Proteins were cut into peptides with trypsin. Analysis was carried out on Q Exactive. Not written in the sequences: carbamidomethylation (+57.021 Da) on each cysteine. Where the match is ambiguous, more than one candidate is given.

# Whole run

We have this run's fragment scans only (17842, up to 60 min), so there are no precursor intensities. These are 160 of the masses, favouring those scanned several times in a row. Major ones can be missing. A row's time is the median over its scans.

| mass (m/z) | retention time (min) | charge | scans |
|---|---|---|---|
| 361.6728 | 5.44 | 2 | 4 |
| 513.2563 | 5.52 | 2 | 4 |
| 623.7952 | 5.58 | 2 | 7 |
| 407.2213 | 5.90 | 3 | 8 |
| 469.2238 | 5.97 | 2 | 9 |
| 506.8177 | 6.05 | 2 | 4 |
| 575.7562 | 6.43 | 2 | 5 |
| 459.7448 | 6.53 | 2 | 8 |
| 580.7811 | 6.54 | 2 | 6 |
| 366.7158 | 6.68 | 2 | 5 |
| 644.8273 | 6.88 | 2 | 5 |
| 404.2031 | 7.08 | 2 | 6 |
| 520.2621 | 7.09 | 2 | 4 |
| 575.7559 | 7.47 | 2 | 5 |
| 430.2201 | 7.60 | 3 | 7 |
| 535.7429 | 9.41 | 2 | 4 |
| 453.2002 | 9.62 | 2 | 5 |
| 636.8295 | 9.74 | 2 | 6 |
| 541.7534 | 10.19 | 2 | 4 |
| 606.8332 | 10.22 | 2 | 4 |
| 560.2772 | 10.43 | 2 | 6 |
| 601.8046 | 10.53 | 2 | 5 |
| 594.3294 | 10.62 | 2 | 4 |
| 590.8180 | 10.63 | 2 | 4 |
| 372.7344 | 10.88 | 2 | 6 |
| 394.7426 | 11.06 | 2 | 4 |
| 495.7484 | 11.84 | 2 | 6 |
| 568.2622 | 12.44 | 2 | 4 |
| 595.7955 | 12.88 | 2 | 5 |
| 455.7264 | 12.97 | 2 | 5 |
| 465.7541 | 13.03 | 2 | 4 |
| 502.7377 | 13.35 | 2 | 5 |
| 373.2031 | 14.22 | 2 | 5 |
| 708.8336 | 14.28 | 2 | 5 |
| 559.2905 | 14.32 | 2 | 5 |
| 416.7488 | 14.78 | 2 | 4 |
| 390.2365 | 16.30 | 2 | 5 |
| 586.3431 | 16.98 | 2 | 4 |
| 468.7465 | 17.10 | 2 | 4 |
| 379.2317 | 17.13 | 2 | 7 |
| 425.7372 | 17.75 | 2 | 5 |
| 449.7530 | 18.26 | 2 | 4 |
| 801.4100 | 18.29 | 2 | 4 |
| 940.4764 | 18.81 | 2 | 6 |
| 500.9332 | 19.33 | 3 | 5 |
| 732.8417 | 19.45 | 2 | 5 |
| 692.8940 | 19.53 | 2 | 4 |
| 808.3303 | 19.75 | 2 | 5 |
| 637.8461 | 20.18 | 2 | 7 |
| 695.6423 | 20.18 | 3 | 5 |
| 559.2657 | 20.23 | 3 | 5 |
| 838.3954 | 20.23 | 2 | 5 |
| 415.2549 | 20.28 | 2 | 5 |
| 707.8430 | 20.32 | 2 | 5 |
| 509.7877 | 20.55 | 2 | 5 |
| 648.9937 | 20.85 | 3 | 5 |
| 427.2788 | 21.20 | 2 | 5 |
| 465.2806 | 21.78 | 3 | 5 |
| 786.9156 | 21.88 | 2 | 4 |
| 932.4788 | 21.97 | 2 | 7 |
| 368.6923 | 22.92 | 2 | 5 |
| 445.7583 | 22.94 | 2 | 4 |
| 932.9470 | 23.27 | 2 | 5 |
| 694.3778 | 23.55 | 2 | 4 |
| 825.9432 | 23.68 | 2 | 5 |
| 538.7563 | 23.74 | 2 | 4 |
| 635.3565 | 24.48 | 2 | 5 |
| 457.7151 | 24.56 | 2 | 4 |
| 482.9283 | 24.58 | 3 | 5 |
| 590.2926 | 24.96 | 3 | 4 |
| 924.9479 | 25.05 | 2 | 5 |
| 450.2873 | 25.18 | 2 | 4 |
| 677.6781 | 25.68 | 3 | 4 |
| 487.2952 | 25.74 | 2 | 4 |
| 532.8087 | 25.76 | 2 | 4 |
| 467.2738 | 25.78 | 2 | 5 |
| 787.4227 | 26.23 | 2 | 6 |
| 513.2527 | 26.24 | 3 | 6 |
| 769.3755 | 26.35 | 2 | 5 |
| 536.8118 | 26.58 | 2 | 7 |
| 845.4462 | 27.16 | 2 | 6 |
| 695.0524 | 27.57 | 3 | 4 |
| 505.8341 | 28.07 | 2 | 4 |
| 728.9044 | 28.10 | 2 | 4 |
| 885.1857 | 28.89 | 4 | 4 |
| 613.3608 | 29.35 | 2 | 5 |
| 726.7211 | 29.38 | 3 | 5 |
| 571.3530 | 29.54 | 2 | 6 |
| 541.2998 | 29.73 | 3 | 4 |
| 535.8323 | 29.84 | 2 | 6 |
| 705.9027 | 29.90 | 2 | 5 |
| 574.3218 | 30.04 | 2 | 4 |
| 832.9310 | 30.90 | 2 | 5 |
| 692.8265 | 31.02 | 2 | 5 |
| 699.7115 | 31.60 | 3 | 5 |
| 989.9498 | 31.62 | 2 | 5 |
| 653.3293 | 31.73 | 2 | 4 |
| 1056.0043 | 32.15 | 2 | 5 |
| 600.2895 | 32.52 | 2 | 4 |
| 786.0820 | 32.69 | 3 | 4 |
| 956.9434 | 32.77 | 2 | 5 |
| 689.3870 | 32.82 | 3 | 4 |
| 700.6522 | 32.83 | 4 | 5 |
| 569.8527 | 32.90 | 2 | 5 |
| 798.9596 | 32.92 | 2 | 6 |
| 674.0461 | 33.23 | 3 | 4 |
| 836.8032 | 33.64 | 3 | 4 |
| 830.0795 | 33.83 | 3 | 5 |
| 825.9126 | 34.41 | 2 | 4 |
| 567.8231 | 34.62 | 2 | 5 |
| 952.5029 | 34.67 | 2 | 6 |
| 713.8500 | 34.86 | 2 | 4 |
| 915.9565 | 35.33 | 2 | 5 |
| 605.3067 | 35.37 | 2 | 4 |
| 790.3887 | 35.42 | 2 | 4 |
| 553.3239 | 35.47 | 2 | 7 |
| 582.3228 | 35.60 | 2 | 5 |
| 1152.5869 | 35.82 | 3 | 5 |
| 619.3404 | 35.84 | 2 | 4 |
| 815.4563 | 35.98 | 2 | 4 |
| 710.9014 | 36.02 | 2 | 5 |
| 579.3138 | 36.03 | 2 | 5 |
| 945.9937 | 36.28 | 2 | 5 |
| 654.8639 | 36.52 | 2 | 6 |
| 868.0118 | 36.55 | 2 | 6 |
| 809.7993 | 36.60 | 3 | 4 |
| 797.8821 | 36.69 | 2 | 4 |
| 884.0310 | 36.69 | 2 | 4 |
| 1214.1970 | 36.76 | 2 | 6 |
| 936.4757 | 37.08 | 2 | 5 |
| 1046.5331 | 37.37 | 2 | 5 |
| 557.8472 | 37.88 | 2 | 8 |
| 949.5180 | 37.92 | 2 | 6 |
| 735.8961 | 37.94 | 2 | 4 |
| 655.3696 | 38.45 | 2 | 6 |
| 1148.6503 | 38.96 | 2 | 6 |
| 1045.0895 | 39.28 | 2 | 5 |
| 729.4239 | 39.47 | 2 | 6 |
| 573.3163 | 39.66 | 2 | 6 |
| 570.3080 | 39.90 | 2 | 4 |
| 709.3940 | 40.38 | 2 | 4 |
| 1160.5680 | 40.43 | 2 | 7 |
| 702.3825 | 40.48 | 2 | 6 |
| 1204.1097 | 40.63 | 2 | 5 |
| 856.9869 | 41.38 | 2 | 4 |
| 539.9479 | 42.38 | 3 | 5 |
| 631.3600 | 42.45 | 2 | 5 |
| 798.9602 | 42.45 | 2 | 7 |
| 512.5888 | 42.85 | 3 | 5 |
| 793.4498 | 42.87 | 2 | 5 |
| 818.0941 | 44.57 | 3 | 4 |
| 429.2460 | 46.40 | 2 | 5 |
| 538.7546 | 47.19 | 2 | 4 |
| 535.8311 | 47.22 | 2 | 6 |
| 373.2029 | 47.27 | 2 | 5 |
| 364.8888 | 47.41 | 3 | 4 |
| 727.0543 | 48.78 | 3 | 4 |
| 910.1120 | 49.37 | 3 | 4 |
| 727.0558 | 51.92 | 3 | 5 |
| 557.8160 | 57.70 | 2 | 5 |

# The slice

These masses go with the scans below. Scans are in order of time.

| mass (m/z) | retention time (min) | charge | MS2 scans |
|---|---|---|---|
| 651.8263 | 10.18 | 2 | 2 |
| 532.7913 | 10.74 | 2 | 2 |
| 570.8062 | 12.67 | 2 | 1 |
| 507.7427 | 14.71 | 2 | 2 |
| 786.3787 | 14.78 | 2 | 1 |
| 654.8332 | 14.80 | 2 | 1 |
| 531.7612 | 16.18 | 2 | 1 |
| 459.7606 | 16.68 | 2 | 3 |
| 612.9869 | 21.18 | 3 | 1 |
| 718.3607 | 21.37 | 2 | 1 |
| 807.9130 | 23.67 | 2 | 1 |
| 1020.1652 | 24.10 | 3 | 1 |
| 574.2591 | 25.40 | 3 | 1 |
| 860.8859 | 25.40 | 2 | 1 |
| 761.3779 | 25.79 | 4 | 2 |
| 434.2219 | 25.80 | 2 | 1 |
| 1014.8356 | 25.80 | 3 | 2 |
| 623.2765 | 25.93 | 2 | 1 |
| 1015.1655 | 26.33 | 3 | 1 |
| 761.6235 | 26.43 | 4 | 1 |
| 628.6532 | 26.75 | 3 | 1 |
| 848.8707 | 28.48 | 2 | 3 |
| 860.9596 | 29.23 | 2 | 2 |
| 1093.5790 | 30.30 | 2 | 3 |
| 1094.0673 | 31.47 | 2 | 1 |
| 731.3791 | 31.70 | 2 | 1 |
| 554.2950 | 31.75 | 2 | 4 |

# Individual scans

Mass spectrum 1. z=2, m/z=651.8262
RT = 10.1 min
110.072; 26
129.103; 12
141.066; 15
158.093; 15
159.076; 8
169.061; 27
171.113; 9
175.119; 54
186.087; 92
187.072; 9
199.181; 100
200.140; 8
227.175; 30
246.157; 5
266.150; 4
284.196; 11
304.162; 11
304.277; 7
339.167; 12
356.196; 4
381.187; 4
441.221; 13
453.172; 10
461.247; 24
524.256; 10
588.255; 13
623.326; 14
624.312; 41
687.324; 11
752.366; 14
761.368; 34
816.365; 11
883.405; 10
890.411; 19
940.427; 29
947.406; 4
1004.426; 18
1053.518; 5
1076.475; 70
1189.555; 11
Rank 1: no confident match

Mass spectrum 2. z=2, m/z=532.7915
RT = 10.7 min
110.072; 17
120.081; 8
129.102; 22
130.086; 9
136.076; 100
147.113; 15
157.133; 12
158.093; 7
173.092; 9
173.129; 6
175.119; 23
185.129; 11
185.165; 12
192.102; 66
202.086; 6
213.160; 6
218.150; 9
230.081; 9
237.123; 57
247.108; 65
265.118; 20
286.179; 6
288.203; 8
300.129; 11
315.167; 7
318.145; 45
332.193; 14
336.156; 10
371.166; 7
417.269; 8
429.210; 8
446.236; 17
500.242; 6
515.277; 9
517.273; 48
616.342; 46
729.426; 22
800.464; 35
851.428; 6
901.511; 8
Rank 1: YTALVANNAK (99%)
Annotated peaks: 147.113: y1, 218.150: y2, 332.193: y3, 446.236: y4, 517.273: y5, 616.342: y6, 729.426: y7, 800.464: y8, 901.511: y9, 265.118: b2, 336.156: b3, 129.102: y1-H2O, 130.086: y1-NH3, 315.167: y3-NH3, 429.210: y4-NH3, 500.242: y5-NH3, 247.108: b2-H2O, 318.145: b3-H2O, 237.123: a2, 157.133: internal AL-CO, 173.092: internal TA, 185.129: internal AL, 185.165: internal LV-CO, 213.160: internal LV, 286.179: internal TAL, 300.129: internal ANN, 371.166: internal ANNA, 136.076: imm Y

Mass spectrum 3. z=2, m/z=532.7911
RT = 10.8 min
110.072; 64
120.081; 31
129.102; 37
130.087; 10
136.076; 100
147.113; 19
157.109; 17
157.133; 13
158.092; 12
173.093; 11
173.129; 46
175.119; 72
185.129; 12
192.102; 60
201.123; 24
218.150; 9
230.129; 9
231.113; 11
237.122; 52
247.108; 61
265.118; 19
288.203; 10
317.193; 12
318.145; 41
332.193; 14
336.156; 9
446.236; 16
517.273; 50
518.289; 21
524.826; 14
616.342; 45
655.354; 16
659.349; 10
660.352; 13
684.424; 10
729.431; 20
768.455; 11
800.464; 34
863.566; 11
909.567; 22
Same precursor as scan 2 and at about the same time. The peaks in common include scan 2's y1, y2, y3, y4, y5, y6, y7 and y8.
Rank 1: YTALVANNAK (99%)
Annotated peaks: 147.113: y1, 218.150: y2, 332.193: y3, 446.236: y4, 517.273: y5, 616.342: y6, 729.431: y7, 800.464: y8, 265.118: b2, 336.156: b3, 129.102: y1-H2O, 130.087: y1-NH3, 201.123: y2-NH3, 247.108: b2-H2O, 318.145: b3-H2O, 237.122: a2, 157.133: internal AL-CO, 173.093: internal TA, 185.129: internal AL, 136.076: imm Y

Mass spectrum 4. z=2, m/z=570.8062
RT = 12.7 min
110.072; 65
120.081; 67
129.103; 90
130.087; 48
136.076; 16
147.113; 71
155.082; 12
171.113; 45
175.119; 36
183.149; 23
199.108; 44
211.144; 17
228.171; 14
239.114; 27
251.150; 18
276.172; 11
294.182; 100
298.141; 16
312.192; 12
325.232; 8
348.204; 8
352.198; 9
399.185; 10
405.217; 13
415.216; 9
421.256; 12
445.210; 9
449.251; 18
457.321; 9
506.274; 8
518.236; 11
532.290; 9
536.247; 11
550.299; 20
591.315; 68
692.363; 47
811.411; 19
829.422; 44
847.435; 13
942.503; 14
Rank 1: TPLHTPAEFK (99%)
Annotated peaks: 147.113: y1, 294.182: y2, 591.315: y5, 692.363: y6, 829.422: y7, 415.216: y7 2+, 942.503: y8, 199.108: b2, 312.192: b3, 449.251: b4, 550.299: b5, 847.435: b8, 129.103: y1-H2O, 130.087: y1-NH3, 276.172: y2-H2O, 405.217: y3-H2O, 811.411: y7-H2O, 532.290: b5-H2O, 171.113: a2, 421.256: a4, 183.149: internal PL-CO, 211.144: internal PL, 239.114: internal HT, 251.150: internal LH, 298.141: internal PAE, 348.204: internal PLH, 352.198: internal LHT, 399.185: internal TPAE, 445.210: internal PAEF, 110.072: imm H, 120.081: imm F

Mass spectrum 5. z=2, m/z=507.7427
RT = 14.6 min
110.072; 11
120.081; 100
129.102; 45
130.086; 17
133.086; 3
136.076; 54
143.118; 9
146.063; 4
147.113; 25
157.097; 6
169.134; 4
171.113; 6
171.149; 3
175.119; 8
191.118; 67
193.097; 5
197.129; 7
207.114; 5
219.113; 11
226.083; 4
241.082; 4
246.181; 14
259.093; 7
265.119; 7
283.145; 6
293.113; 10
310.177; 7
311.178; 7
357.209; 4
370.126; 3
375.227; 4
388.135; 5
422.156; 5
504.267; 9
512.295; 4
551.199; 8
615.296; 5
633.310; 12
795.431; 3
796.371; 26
Rank 1: AFYEEEVK (99%)
Annotated peaks: 147.113: y1, 246.181: y2, 375.227: y3, 504.267: y4, 633.310: y5, 796.371: y6, 219.113: b2, 129.102: y1-H2O, 130.086: y1-NH3, 357.209: y3-H2O, 615.296: y5-H2O, 191.118: a2, 241.082: internal EE-H2O, 259.093: internal EE, 265.119: internal YE-CO, 293.113: internal YE, 370.126: internal EEE-H2O, 388.135: internal EEE, 422.156: internal YEE, 551.199: internal YEEE, 120.081: imm F, 136.076: imm Y

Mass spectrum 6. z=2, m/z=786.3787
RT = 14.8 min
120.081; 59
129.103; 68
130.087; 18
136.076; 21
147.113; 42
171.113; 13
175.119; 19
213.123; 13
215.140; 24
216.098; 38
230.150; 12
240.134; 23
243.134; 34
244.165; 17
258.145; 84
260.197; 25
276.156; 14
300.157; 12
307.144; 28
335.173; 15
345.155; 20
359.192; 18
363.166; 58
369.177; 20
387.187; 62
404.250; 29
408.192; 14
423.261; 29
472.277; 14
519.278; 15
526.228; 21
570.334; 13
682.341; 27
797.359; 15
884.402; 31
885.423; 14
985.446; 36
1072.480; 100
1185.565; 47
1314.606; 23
Rank 1: SGIELSTSDYDKEK (99%)
Annotated peaks: 147.113: y1, 276.156: y2, 404.250: y3, 519.278: y4, 682.341: y5, 884.402: y7, 985.446: y8, 1072.480: y9, 1185.565: y10, 1314.606: y11, 258.145: b3, 387.187: b4, 129.103: y1-H2O, 130.087: y1-NH3, 240.134: b3-H2O, 369.177: b4-H2O, 230.150: a3, 359.192: a4, 171.113: internal GI, 215.140: internal IE-CO, 243.134: internal IE, 300.157: internal GIE, 136.076: imm Y

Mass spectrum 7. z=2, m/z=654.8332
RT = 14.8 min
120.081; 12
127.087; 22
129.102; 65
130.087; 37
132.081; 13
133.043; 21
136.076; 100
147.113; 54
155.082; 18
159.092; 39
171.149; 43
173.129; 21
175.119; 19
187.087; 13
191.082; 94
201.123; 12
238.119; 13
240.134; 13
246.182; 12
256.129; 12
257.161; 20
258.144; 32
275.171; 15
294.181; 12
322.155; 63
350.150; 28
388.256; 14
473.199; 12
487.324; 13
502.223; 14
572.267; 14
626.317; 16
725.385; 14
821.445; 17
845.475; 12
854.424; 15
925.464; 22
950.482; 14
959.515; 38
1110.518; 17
Rank 1: YWNDKDVLQK (99%)
Annotated peaks: 147.113: y1, 275.171: y2, 388.256: y3, 487.324: y4, 845.475: y7, 959.515: y8, 350.150: b2, 129.102: y1-H2O, 130.087: y1-NH3, 257.161: y2-H2O, 258.144: y2-NH3, 322.155: a2, 473.199: internal NDKD, 136.076: imm Y, 159.092: imm W

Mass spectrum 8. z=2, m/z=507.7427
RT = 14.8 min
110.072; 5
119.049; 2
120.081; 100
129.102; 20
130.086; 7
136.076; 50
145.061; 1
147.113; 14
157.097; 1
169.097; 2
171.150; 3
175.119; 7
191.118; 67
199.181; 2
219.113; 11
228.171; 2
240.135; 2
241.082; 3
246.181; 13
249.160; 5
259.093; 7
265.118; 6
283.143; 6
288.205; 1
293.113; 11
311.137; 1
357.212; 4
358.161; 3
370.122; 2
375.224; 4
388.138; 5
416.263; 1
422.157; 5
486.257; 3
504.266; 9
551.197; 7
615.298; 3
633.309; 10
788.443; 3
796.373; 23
Same precursor as scan 5 and at about the same time. The peaks in common include that scan's b2, y1, y2, y3, y4, y5 and y6.
Rank 1: AFYEEEVK (99%)
Annotated peaks: 147.113: y1, 246.181: y2, 375.224: y3, 504.266: y4, 633.309: y5, 796.373: y6, 219.113: b2, 129.102: y1-H2O, 130.086: y1-NH3, 228.171: y2-H2O, 357.212: y3-H2O, 486.257: y4-H2O, 615.298: y5-H2O, 191.118: a2, 241.082: internal EE-H2O, 259.093: internal EE, 265.118: internal YE-CO, 283.143: internal FY-CO, 293.113: internal YE, 311.137: internal FY, 358.161: internal EEV, 370.122: internal EEE-H2O, 388.138: internal EEE, 422.157: internal YEE, 551.197: internal YEEE, 120.081: imm F, 136.076: imm Y

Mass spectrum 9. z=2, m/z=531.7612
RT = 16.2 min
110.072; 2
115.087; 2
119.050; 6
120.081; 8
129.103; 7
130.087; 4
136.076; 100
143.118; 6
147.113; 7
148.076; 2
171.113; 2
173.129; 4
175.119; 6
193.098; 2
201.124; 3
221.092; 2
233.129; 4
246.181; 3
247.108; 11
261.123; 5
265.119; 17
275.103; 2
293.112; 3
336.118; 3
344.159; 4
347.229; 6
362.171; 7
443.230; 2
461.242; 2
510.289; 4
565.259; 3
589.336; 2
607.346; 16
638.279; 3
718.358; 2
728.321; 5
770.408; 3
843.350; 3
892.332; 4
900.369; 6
Rank 1: EYYPYTVK (99%)
Annotated peaks: 147.113: y1, 246.181: y2, 347.229: y3, 510.289: y4, 607.346: y5, 770.408: y6, 293.112: b2, 129.103: y1-H2O, 130.087: y1-NH3, 589.336: y5-H2O, 275.103: b2-H2O, 265.119: a2, 173.129: internal TV-CO, 201.124: internal TV, 233.129: internal YP-CO, 261.123: internal YP, 344.159: internal PYT-H2O, 362.171: internal PYT, 461.242: internal PYTV, 136.076: imm Y

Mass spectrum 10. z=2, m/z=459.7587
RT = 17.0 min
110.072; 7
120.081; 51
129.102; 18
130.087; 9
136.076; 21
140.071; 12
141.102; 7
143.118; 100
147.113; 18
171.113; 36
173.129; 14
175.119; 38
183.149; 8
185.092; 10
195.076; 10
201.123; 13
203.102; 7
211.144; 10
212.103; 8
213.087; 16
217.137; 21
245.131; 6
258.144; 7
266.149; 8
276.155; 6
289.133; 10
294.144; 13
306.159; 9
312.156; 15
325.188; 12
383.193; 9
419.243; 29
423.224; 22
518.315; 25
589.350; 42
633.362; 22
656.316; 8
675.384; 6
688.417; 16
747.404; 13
Rank 1: ETVAVIMR (99%)
Annotated peaks: 175.119: y1, 306.159: y2, 419.243: y3, 518.315: y4, 589.350: y5, 688.417: y6, 289.133: y2-NH3, 213.087: b2-H2O, 312.156: b3-H2O, 383.193: b4-H2O, 203.102: a2

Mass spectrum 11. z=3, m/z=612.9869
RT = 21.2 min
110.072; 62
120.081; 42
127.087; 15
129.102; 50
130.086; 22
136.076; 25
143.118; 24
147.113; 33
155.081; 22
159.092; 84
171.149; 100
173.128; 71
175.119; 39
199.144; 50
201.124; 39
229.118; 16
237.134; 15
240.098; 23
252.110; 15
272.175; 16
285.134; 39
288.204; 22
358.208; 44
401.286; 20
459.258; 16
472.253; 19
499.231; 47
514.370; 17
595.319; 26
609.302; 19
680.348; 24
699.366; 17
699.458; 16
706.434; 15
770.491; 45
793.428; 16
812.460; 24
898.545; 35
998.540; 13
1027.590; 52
Rank 1: not identified

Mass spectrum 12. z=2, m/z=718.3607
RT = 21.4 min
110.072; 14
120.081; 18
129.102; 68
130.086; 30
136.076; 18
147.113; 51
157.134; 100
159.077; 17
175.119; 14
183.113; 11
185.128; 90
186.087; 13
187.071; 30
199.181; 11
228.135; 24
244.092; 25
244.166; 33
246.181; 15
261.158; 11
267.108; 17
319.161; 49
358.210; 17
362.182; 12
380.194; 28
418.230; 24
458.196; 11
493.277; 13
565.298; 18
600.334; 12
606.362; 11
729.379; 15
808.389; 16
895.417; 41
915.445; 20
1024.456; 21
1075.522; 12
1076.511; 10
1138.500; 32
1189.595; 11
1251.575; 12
Rank 1: ALLNESNEFVGDK (90%)
Annotated peaks: 147.113: y1, 319.161: y3, 418.230: y4, 565.298: y5, 808.389: y7, 895.417: y8, 1024.456: y9, 1138.500: y10, 1251.575: y11, 185.128: b2, 129.102: y1-H2O, 130.086: y1-NH3, 157.134: a2, 228.135: internal LN, 244.092: internal NE, 120.081: imm F

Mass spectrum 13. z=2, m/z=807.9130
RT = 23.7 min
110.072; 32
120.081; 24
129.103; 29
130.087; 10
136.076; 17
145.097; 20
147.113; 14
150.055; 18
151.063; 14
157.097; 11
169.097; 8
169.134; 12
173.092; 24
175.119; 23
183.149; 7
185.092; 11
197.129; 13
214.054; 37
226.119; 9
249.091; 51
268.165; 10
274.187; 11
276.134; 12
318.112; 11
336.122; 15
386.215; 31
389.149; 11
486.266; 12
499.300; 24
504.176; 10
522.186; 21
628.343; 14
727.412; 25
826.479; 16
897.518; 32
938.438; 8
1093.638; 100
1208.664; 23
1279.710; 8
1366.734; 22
Rank 1: TM(ox)SADPVAVVELPNR (99%)
Annotated peaks: 175.119: y1, 386.215: y3, 499.300: y4, 628.343: y5, 727.412: y6, 826.479: y7, 897.518: y8, 1093.638: y10, 1208.664: y11, 1279.710: y12, 1366.734: y13, 249.091: b2, 336.122: b3, 522.186: b5, 185.092: b2-CH4SO, 318.112: b3-H2O, 389.149: b4-H2O, 504.176: b5-H2O, 169.134: internal PV-CO, 197.129: internal PV, 268.165: internal PVA

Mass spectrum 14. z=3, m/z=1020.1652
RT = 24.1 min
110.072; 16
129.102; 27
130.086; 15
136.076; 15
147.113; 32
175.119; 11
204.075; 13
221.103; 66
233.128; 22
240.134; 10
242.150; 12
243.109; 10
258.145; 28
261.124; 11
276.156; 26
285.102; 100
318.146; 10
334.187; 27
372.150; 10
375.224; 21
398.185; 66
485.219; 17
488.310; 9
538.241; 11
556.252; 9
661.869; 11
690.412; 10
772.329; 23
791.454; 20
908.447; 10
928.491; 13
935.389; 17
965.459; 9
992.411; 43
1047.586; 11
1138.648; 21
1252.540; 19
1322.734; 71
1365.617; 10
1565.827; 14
Rank 1: M(ox)HLSATDYGPYLQNEPSPLHTTTLVEK (98%)
Annotated peaks: 147.113: y1, 276.156: y2, 375.224: y3, 488.310: y4, 690.412: y6, 791.454: y7, 1138.648: y10, 1322.734: y12, 661.869: y12 2+, 1565.827: y14, 285.102: b2, 398.185: b3, 485.219: b4, 243.109: b4 2+, 556.252: b5, 772.329: b7, 935.389: b8, 992.411: b9, 1252.540: b11, 1365.617: b12, 129.102: y1-H2O, 130.086: y1-NH3, 258.145: y2-H2O, 221.103: b2-CH4SO, 334.187: b3-CH4SO, 538.241: b5-H2O, 233.128: internal PY-CO, 242.150: internal LQ, 261.124: internal PY, 318.146: internal YGP, 372.150: internal QNE, 110.072: imm H, 136.076: imm Y

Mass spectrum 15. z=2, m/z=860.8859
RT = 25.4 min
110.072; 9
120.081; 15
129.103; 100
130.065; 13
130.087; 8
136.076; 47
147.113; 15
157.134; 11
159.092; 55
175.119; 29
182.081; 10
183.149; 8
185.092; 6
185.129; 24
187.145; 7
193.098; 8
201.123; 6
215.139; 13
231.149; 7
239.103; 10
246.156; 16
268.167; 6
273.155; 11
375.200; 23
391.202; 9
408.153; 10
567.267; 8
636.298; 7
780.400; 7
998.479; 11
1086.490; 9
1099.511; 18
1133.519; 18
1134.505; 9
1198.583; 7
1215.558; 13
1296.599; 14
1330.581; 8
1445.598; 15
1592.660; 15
Rank 1: KFDDEIRNDYWGY (99%)
Annotated peaks: 182.081: y1, 239.103: y2, 1086.490: y8, 1215.558: y9, 1330.581: y10, 1445.598: y11, 1592.660: y12, 391.202: b3, 1133.519: b9, 567.267: b9 2+, 1296.599: b10, 120.081: imm F, 136.076: imm Y, 159.092: imm W

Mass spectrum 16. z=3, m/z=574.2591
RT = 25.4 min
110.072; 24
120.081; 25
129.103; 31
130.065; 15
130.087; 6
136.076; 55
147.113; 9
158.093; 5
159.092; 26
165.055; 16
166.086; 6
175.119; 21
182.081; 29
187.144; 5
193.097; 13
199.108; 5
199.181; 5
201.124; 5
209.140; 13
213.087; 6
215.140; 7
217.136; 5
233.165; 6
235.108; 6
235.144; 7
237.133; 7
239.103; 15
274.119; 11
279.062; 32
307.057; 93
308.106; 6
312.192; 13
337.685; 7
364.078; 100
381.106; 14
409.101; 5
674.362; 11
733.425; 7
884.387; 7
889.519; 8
Rank 1: KFDDEIRNDYWGY (60%); other (40%)
Annotated peaks: 182.081: y1, 239.103: y2, 120.081: imm F, 136.076: imm Y, 159.092: imm W

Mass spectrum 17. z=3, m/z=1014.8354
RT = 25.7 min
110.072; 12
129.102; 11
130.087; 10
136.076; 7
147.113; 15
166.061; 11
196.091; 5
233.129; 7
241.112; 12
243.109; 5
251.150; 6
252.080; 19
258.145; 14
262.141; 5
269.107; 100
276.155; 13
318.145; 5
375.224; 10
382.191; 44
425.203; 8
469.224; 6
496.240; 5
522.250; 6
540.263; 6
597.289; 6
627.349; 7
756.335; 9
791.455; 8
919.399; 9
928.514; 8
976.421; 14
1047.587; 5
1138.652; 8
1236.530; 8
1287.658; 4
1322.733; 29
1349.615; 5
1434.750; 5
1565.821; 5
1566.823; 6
Compared with scan 14, this peptide measures about 15.99 Da lighter. Recurring here: scan 14's y1, y2, y3, y7, y10, y12 and y14. Shifted by that mass: scan 14's b2 to 269.107, b3 to 382.191, b4 to 469.224, b5 to 540.263, b7 to 756.335.
Rank 1: MHLSATDYGPYLQNEPSPLHTTTLVEK (99%)
Annotated peaks: 147.113: y1, 276.155: y2, 375.224: y3, 791.455: y7, 928.514: y8, 1138.652: y10, 1322.733: y12, 1565.821: y14, 269.107: b2, 382.191: b3, 469.224: b4, 540.263: b5, 756.335: b7, 919.399: b8, 976.421: b9, 1236.530: b11, 1349.615: b12, 129.102: y1-H2O, 130.087: y1-NH3, 258.145: y2-H2O, 1434.750: y13-NH3, 522.250: b5-H2O, 241.112: a2, 243.109: internal QN, 251.150: internal HL, 318.145: internal YGP, 110.072: imm H, 136.076: imm Y, 1566.823: y14 isotope

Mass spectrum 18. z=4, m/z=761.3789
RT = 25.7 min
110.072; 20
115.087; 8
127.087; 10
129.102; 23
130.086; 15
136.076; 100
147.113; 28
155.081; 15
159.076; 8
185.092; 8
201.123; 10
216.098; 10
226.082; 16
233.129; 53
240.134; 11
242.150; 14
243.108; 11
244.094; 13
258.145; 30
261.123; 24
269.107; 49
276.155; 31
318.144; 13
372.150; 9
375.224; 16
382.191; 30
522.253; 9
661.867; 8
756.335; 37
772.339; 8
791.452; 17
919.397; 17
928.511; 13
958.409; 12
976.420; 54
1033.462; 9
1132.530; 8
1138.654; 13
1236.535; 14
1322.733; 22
Same neutral mass as scan 17, in a different charge state and at about the same time. The peaks in common include that scan's b11, y1, y2, y3, y7, y8, y10 and y12.
Rank 1: MHLSATDYGPYLQNEPSPLHTTTLVEK (99%)
Annotated peaks: 147.113: y1, 276.155: y2, 375.224: y3, 791.452: y7, 928.511: y8, 1138.654: y10, 1322.733: y12, 661.867: y12 2+, 269.107: b2, 382.191: b3, 756.335: b7, 919.397: b8, 976.420: b9, 1236.535: b11, 129.102: y1-H2O, 130.086: y1-NH3, 258.145: y2-H2O, 522.253: b5-H2O, 958.409: b9-H2O, 127.087: internal GP-CO, 155.081: internal GP, 159.076: internal SA, 185.092: internal PS, 201.123: internal LS, 216.098: internal NE-CO, 226.082: internal NE-H2O, 233.129: internal PY-CO, 242.150: internal LQ, 243.108: internal QN, 244.094: internal NE, 261.123: internal PY, 318.144: internal YGP, 372.150: internal QNE, 110.072: imm H, 136.076: imm Y

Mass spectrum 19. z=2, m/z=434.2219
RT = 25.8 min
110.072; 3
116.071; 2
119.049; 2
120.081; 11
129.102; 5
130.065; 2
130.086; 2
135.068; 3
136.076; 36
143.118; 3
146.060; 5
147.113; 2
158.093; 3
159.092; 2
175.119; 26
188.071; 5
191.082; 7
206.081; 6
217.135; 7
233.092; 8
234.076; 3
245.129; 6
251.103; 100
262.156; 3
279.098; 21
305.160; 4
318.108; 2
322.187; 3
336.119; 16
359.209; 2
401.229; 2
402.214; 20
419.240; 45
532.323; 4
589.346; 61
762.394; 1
Rank 1: DYGLPFR (99%)
Annotated peaks: 175.119: y1, 322.187: y2, 419.240: y3, 532.323: y4, 589.346: y5, 279.098: b2, 336.119: b3, 158.093: y1-NH3, 305.160: y2-NH3, 401.229: y3-H2O, 402.214: y3-NH3, 318.108: b3-H2O, 251.103: a2, 217.135: internal PF-CO, 245.129: internal PF, 120.081: imm F, 136.076: imm Y

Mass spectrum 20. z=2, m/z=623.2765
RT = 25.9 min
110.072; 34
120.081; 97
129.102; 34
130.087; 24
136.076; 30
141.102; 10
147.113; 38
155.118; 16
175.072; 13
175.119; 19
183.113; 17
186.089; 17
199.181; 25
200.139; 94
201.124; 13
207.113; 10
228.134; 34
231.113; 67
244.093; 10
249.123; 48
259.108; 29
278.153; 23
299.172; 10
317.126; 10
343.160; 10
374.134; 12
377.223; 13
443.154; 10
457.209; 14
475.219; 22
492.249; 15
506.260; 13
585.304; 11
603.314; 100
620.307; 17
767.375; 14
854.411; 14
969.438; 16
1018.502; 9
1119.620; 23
Rank 1: EFDSFQDVMK (99%)
Annotated peaks: 147.113: y1, 278.153: y2, 377.223: y3, 492.249: y4, 620.307: y5, 767.375: y6, 854.411: y7, 969.438: y8, 129.102: y1-H2O, 130.087: y1-NH3, 475.219: y4-NH3, 259.108: b2-H2O, 374.134: b3-H2O, 249.123: a2, 343.160: internal QDV, 120.081: imm F
Probable co-eluting peptide: NIANMVPPFDK (2+, m/z 623.32): 228.134: b2, 299.172: b3, 506.260: y4, 603.314: y5, 1018.502: y9

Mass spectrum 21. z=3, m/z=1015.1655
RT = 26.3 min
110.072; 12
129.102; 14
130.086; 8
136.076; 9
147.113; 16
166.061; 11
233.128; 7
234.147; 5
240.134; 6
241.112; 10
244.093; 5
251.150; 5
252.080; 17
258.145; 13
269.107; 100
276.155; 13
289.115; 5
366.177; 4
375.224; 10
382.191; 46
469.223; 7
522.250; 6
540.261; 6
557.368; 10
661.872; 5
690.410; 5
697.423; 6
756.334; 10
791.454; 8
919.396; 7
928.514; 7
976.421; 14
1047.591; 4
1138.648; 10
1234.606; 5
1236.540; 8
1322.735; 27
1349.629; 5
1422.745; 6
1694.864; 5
Rank 1: MHLSATDYGPYLQNEPSPLHTTTLVEK with an M+1 precursor (30%); MHLSATDYGPYLQ(deam)NEPSPLHTTTLVEK (30%); MHLSATDYGPYLQN(deam)EPSPLHTTTLVEK (25%)
Annotated peaks (best match): 147.113: y1, 276.155: y2, 375.224: y3, 690.410: y6, 791.454: y7, 928.514: y8, 1138.648: y10, 1322.735: y12, 661.872: y12 2+, 269.107: b2, 382.191: b3, 469.223: b4, 540.261: b5, 756.334: b7, 919.396: b8, 976.421: b9, 1236.540: b11, 1349.629: b12, 129.102: y1-H2O, 130.086: y1-NH3, 258.145: y2-H2O, 522.250: b5-H2O, 241.112: a2, 244.093: internal NE, 251.150: internal HL, 110.072: imm H, 136.076: imm Y

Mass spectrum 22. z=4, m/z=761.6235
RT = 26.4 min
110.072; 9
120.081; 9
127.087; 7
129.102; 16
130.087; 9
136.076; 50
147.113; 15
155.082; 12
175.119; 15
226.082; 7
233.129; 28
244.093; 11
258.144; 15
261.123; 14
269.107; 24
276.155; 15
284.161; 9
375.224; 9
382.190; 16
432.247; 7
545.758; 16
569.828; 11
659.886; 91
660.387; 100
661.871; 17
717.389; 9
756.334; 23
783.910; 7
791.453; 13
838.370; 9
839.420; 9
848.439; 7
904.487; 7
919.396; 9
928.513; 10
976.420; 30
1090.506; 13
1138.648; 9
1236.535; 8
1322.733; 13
Against scan 18, the neutral mass is about 0.98 Da heavier. The peaks in common include that scan's y1, y2, y3, y7, y8, y10, y12 and y12 2+.
Rank 1: MHLSATDYGPYLQN(deam)EPSPLHTTTLVEK (80%); MHLSATDYGPYLQ(deam)NEPSPLHTTTLVEK (15%)
Same sequence; the site is what is uncertain.
Annotated peaks (best match): 147.113: y1, 276.155: y2, 375.224: y3, 791.453: y7, 928.513: y8, 1138.648: y10, 569.828: y10 2+, 1322.733: y12, 661.871: y12 2+, 783.910: y14 2+, 269.107: b2, 382.190: b3, 756.334: b7, 919.396: b8, 976.420: b9, 1236.535: b11, 129.102: y1-H2O, 130.087: y1-NH3, 258.144: y2-H2O, 717.389: y13-H2O 2+, 839.420: y15-NH3 2+, 127.087: internal GP-CO, 155.082: internal GP, 233.129: internal PY-CO, 244.093: internal QN(deam), 261.123: internal PY, 110.072: imm H, 136.076: imm Y

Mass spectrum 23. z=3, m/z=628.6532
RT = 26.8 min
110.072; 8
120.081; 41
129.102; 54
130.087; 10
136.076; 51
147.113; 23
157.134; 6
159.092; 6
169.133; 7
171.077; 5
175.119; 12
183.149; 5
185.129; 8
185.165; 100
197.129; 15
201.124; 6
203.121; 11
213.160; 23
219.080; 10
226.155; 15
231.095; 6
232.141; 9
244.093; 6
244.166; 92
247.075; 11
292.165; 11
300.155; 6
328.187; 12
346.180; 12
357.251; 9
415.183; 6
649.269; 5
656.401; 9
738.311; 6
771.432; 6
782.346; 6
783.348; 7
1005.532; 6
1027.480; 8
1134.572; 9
Rank 1: no reliable match

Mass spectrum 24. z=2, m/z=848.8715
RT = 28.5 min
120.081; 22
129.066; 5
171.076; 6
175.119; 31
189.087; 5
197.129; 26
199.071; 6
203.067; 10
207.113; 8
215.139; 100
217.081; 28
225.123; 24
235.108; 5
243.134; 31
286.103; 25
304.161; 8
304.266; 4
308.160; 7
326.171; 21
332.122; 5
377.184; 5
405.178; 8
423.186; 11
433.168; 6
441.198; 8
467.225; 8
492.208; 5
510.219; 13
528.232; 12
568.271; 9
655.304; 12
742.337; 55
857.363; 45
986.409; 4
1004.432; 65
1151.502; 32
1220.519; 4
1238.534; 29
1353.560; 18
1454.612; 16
Rank 1: ELTDSFFDSSTYER (99%)
Annotated peaks: 175.119: y1, 304.161: y2, 467.225: y3, 568.271: y4, 655.304: y5, 742.337: y6, 857.363: y7, 1004.432: y8, 1151.502: y9, 1238.534: y10, 1353.560: y11, 1454.612: y12, 243.134: b2, 1220.519: y10-H2O, 225.123: b2-H2O, 326.171: b3-H2O, 441.198: b4-H2O, 528.232: b5-H2O, 215.139: a2, 171.076: internal ST-H2O, 189.087: internal ST, 199.071: internal TD-H2O, 203.067: internal DS, 207.113: internal SF-CO, 217.081: internal TD, 235.108: internal SF, 120.081: imm F

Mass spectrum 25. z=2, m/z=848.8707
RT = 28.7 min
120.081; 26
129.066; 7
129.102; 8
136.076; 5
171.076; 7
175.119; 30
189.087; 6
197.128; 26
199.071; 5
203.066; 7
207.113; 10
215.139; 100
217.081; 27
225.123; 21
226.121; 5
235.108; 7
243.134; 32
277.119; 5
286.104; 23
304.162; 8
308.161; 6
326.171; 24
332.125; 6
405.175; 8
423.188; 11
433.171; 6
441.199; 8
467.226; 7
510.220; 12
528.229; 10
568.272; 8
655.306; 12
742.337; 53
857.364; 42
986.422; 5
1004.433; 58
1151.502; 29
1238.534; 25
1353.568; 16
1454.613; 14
The same precursor as scan 24 and at about the same time. Shared peaks include scan 24's y5, y6, y7, y8, y9, y10, y11 and y12.
Rank 1: ELTDSFFDSSTYER (99%)
Annotated peaks: 175.119: y1, 304.162: y2, 467.226: y3, 568.272: y4, 655.306: y5, 742.337: y6, 857.364: y7, 1004.433: y8, 1151.502: y9, 1238.534: y10, 1353.568: y11, 1454.613: y12, 243.134: b2, 986.422: y8-H2O, 225.123: b2-H2O, 326.171: b3-H2O, 441.199: b4-H2O, 528.229: b5-H2O, 215.139: a2, 171.076: internal ST-H2O, 189.087: internal ST, 199.071: internal TD-H2O, 203.066: internal DS, 207.113: internal SF-CO, 217.081: internal TD, 235.108: internal SF, 120.081: imm F, 136.076: imm Y

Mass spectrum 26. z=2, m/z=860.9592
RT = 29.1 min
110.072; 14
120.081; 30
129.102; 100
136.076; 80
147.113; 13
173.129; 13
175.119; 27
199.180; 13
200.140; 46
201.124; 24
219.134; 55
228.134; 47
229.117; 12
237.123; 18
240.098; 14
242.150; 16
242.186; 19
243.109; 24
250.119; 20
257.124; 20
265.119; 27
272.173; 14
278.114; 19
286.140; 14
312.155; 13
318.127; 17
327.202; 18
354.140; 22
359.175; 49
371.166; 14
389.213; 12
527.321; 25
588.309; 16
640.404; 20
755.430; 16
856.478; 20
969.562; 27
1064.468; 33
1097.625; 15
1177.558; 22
Rank 1: LKGLDIDTIQQNYTV (99%)
Annotated peaks: 219.134: y2, 242.186: b2, 527.321: b5, 640.404: b6, 755.430: b7, 856.478: b8, 969.562: b9, 1097.625: b10, 201.124: y2-H2O, 286.140: internal GLD, 371.166: internal QQN, 136.076: imm Y

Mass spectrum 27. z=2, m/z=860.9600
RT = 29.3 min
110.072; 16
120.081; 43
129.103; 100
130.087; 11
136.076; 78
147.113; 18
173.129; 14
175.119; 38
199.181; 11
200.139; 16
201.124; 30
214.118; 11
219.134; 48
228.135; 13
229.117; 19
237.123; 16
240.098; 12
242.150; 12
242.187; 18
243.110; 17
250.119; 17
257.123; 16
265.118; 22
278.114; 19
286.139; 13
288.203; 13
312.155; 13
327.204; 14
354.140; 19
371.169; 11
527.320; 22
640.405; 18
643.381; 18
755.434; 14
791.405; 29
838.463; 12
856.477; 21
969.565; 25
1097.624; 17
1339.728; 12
Same precursor as scan 26 and at about the same time. Shared peaks include scan 26's b2, b5, b6, b7, b8, b9, b10 and y2.
Rank 1: LKGLDIDTIQQNYTV (99%)
Annotated peaks: 219.134: y2, 242.187: b2, 527.320: b5, 640.405: b6, 755.434: b7, 856.477: b8, 969.565: b9, 1097.624: b10, 1339.728: b12, 201.124: y2-H2O, 838.463: b8-H2O, 286.139: internal GLD, 371.169: internal QQN, 136.076: imm Y

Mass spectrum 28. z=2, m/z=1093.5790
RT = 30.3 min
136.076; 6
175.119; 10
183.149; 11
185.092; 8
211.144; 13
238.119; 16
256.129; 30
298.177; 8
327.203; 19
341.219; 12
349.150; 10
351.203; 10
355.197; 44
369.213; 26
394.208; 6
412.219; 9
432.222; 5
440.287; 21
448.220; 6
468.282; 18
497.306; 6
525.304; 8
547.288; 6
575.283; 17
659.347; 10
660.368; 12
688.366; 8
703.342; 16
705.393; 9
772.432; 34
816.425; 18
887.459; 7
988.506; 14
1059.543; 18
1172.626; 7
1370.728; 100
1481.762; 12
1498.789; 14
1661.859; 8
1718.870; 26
Rank 1: IPSAVGYQPTLATDLGGLQER (99%)
Annotated peaks: 175.119: y1, 432.222: y3, 659.347: y6, 772.432: y7, 887.459: y8, 988.506: y9, 1059.543: y10, 1172.626: y11, 1370.728: y13, 1498.789: y14, 1661.859: y15, 1718.870: y16, 211.144: b2, 298.177: b3, 369.213: b4, 468.282: b5, 525.304: b6, 688.366: b7, 816.425: b8, 1481.762: y14-NH3, 351.203: b4-H2O, 183.149: a2, 341.219: a4, 440.287: a5, 497.306: a6, 660.368: a7, 185.092: internal PS, 238.119: internal PSA-H2O, 256.129: internal PSA, 349.150: internal GYQ, 355.197: internal PSAV, 412.219: internal PSAVG, 448.220: internal VGYQ, 575.283: internal PSAVGY, 136.076: imm Y

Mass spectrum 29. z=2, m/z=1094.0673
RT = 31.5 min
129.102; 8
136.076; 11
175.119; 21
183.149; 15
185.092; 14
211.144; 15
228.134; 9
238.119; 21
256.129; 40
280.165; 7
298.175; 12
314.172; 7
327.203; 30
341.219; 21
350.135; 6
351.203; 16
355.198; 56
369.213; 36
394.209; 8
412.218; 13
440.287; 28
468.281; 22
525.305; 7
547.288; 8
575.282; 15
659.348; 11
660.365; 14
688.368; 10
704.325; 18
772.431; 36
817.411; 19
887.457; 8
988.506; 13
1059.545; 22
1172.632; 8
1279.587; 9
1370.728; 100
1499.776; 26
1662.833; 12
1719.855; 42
Compared with scan 28, this peptide measures about 0.98 Da heavier. Recurring here: scan 28's y1, y6, y7, y8, y9, y10, y11 and y13. Shifted by that mass: scan 28's b8 to 817.411, y14 to 1499.776, y15 to 1662.833, y16 to 1719.855.
Rank 1: IPSAVGYQ(deam)PTLATDLGGLQER (99%)
Annotated peaks: 175.119: y1, 659.348: y6, 772.431: y7, 887.457: y8, 988.506: y9, 1059.545: y10, 1172.632: y11, 1370.728: y13, 1499.776: y14, 1662.833: y15, 1719.855: y16, 211.144: b2, 298.175: b3, 369.213: b4, 468.281: b5, 525.305: b6, 688.368: b7, 817.411: b8, 280.165: b3-H2O, 351.203: b4-H2O, 183.149: a2, 341.219: a4, 440.287: a5, 185.092: internal PS, 228.134: internal AVG, 238.119: internal PSA-H2O, 256.129: internal PSA, 350.135: internal GYQ(deam), 355.198: internal PSAV, 412.218: internal PSAVG, 575.282: internal PSAVGY, 136.076: imm Y

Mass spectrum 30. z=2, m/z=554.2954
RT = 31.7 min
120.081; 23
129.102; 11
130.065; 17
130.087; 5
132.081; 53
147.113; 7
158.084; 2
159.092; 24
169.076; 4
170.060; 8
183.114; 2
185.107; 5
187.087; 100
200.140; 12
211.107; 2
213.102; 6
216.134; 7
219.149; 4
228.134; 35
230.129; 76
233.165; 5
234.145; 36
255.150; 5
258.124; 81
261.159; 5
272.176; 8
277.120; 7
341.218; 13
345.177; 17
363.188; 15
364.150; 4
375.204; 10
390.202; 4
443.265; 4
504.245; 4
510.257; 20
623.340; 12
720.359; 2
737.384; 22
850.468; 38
Rank 1: AWLNLFESK (99%)
Annotated peaks: 147.113: y1, 234.145: y2, 363.188: y3, 510.257: y4, 623.340: y5, 737.384: y6, 850.468: y7, 258.124: b2, 129.102: y1-H2O, 130.087: y1-NH3, 216.134: y2-H2O, 345.177: y3-H2O, 720.359: y6-NH3, 230.129: a2, 200.140: internal LN-CO, 228.134: internal LN, 233.165: internal LF-CO, 261.159: internal LF, 277.120: internal FE, 341.218: internal LNL, 364.150: internal FES, 375.204: internal NLF, 390.202: internal LFE, 504.245: internal NLFE, 120.081: imm F, 159.092: imm W

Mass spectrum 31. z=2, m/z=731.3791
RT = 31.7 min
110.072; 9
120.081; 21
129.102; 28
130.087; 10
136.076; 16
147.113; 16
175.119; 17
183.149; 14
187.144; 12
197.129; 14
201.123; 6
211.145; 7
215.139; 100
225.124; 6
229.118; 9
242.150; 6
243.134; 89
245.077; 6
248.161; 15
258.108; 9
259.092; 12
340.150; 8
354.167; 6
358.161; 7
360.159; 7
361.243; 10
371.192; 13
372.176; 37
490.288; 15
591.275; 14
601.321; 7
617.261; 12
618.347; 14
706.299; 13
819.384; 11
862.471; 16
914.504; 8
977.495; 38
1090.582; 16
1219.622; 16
Rank 1: LEEIDMLQELTK (99%)
Annotated peaks: 147.113: y1, 248.161: y2, 361.243: y3, 490.288: y4, 618.347: y5, 862.471: y7, 977.495: y8, 1090.582: y9, 1219.622: y10, 243.134: b2, 372.176: b3, 129.102: y1-H2O, 130.087: y1-NH3, 601.321: y5-NH3, 225.124: b2-H2O, 354.167: b3-H2O, 215.139: a2, 201.123: internal ID-CO, 229.118: internal ID, 242.150: internal LQ, 258.108: internal QE, 259.092: internal EE, 340.150: internal EID-H2O, 358.161: internal EID, 360.159: internal IDM, 371.192: internal LQE

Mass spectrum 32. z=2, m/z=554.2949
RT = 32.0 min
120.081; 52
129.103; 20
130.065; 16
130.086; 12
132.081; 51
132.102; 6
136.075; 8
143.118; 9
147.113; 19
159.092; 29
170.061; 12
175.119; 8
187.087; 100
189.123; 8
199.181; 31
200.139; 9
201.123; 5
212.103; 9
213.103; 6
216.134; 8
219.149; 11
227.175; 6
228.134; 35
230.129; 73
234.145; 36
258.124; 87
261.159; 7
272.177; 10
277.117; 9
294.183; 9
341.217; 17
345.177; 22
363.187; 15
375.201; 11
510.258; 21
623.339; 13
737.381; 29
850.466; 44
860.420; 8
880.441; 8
The same precursor as scan 30 and at about the same time. Shared peaks include that scan's b2, y1, y2, y3, y4, y5, y6 and y7.
Rank 1: AWLNLFESK (99%)
Annotated peaks: 147.113: y1, 234.145: y2, 363.187: y3, 510.258: y4, 623.339: y5, 737.381: y6, 850.466: y7, 258.124: b2, 129.103: y1-H2O, 130.086: y1-NH3, 216.134: y2-H2O, 345.177: y3-H2O, 230.129: a2, 200.139: internal LN-CO, 228.134: internal LN, 261.159: internal LF, 277.117: internal FE, 341.217: internal LNL, 375.201: internal NLF, 120.081: imm F, 159.092: imm W

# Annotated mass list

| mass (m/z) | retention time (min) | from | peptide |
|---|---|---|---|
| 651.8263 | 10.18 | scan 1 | unassigned |
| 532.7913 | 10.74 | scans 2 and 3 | YTALVANNAK |
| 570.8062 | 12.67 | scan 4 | TPLHTPAEFK |
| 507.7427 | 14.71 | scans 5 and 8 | AFYEEEVK |
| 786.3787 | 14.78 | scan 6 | SGIELSTSDYDKEK |
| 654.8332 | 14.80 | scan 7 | YWNDKDVLQK |
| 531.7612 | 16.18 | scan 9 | EYYPYTVK |
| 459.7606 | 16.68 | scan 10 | ETVAVIMR |
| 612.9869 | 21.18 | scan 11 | unassigned |
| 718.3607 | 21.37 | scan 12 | ALLNESNEFVGDK |
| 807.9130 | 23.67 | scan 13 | TM(ox)SADPVAVVELPNR |
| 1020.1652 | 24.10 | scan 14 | M(ox)HLSATDYGPYLQNEPSPLHTTTLVEK |
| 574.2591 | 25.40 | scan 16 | KFDDEIRNDYWGY (uncertain) |
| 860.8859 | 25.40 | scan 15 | KFDDEIRNDYWGY |
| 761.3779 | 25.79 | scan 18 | MHLSATDYGPYLQNEPSPLHTTTLVEK |
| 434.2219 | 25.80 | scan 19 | DYGLPFR |
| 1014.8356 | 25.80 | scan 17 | MHLSATDYGPYLQNEPSPLHTTTLVEK |
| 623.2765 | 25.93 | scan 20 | EFDSFQDVMK |
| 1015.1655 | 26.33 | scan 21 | MHLSATDYGPYLQNEPSPLHTTTLVEK with an M+1 precursor (modification uncertain) |
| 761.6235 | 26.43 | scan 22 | MHLSATDYGPYLQN(deam)EPSPLHTTTLVEK (site uncertain) |
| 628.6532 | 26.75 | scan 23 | unassigned |
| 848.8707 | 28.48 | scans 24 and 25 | ELTDSFFDSSTYER |
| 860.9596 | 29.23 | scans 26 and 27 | LKGLDIDTIQQNYTV |
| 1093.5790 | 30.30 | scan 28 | IPSAVGYQPTLATDLGGLQER |
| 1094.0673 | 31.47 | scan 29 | IPSAVGYQ(deam)PTLATDLGGLQER |
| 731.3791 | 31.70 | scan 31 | LEEIDMLQELTK |
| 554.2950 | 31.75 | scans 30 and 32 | AWLNLFESK |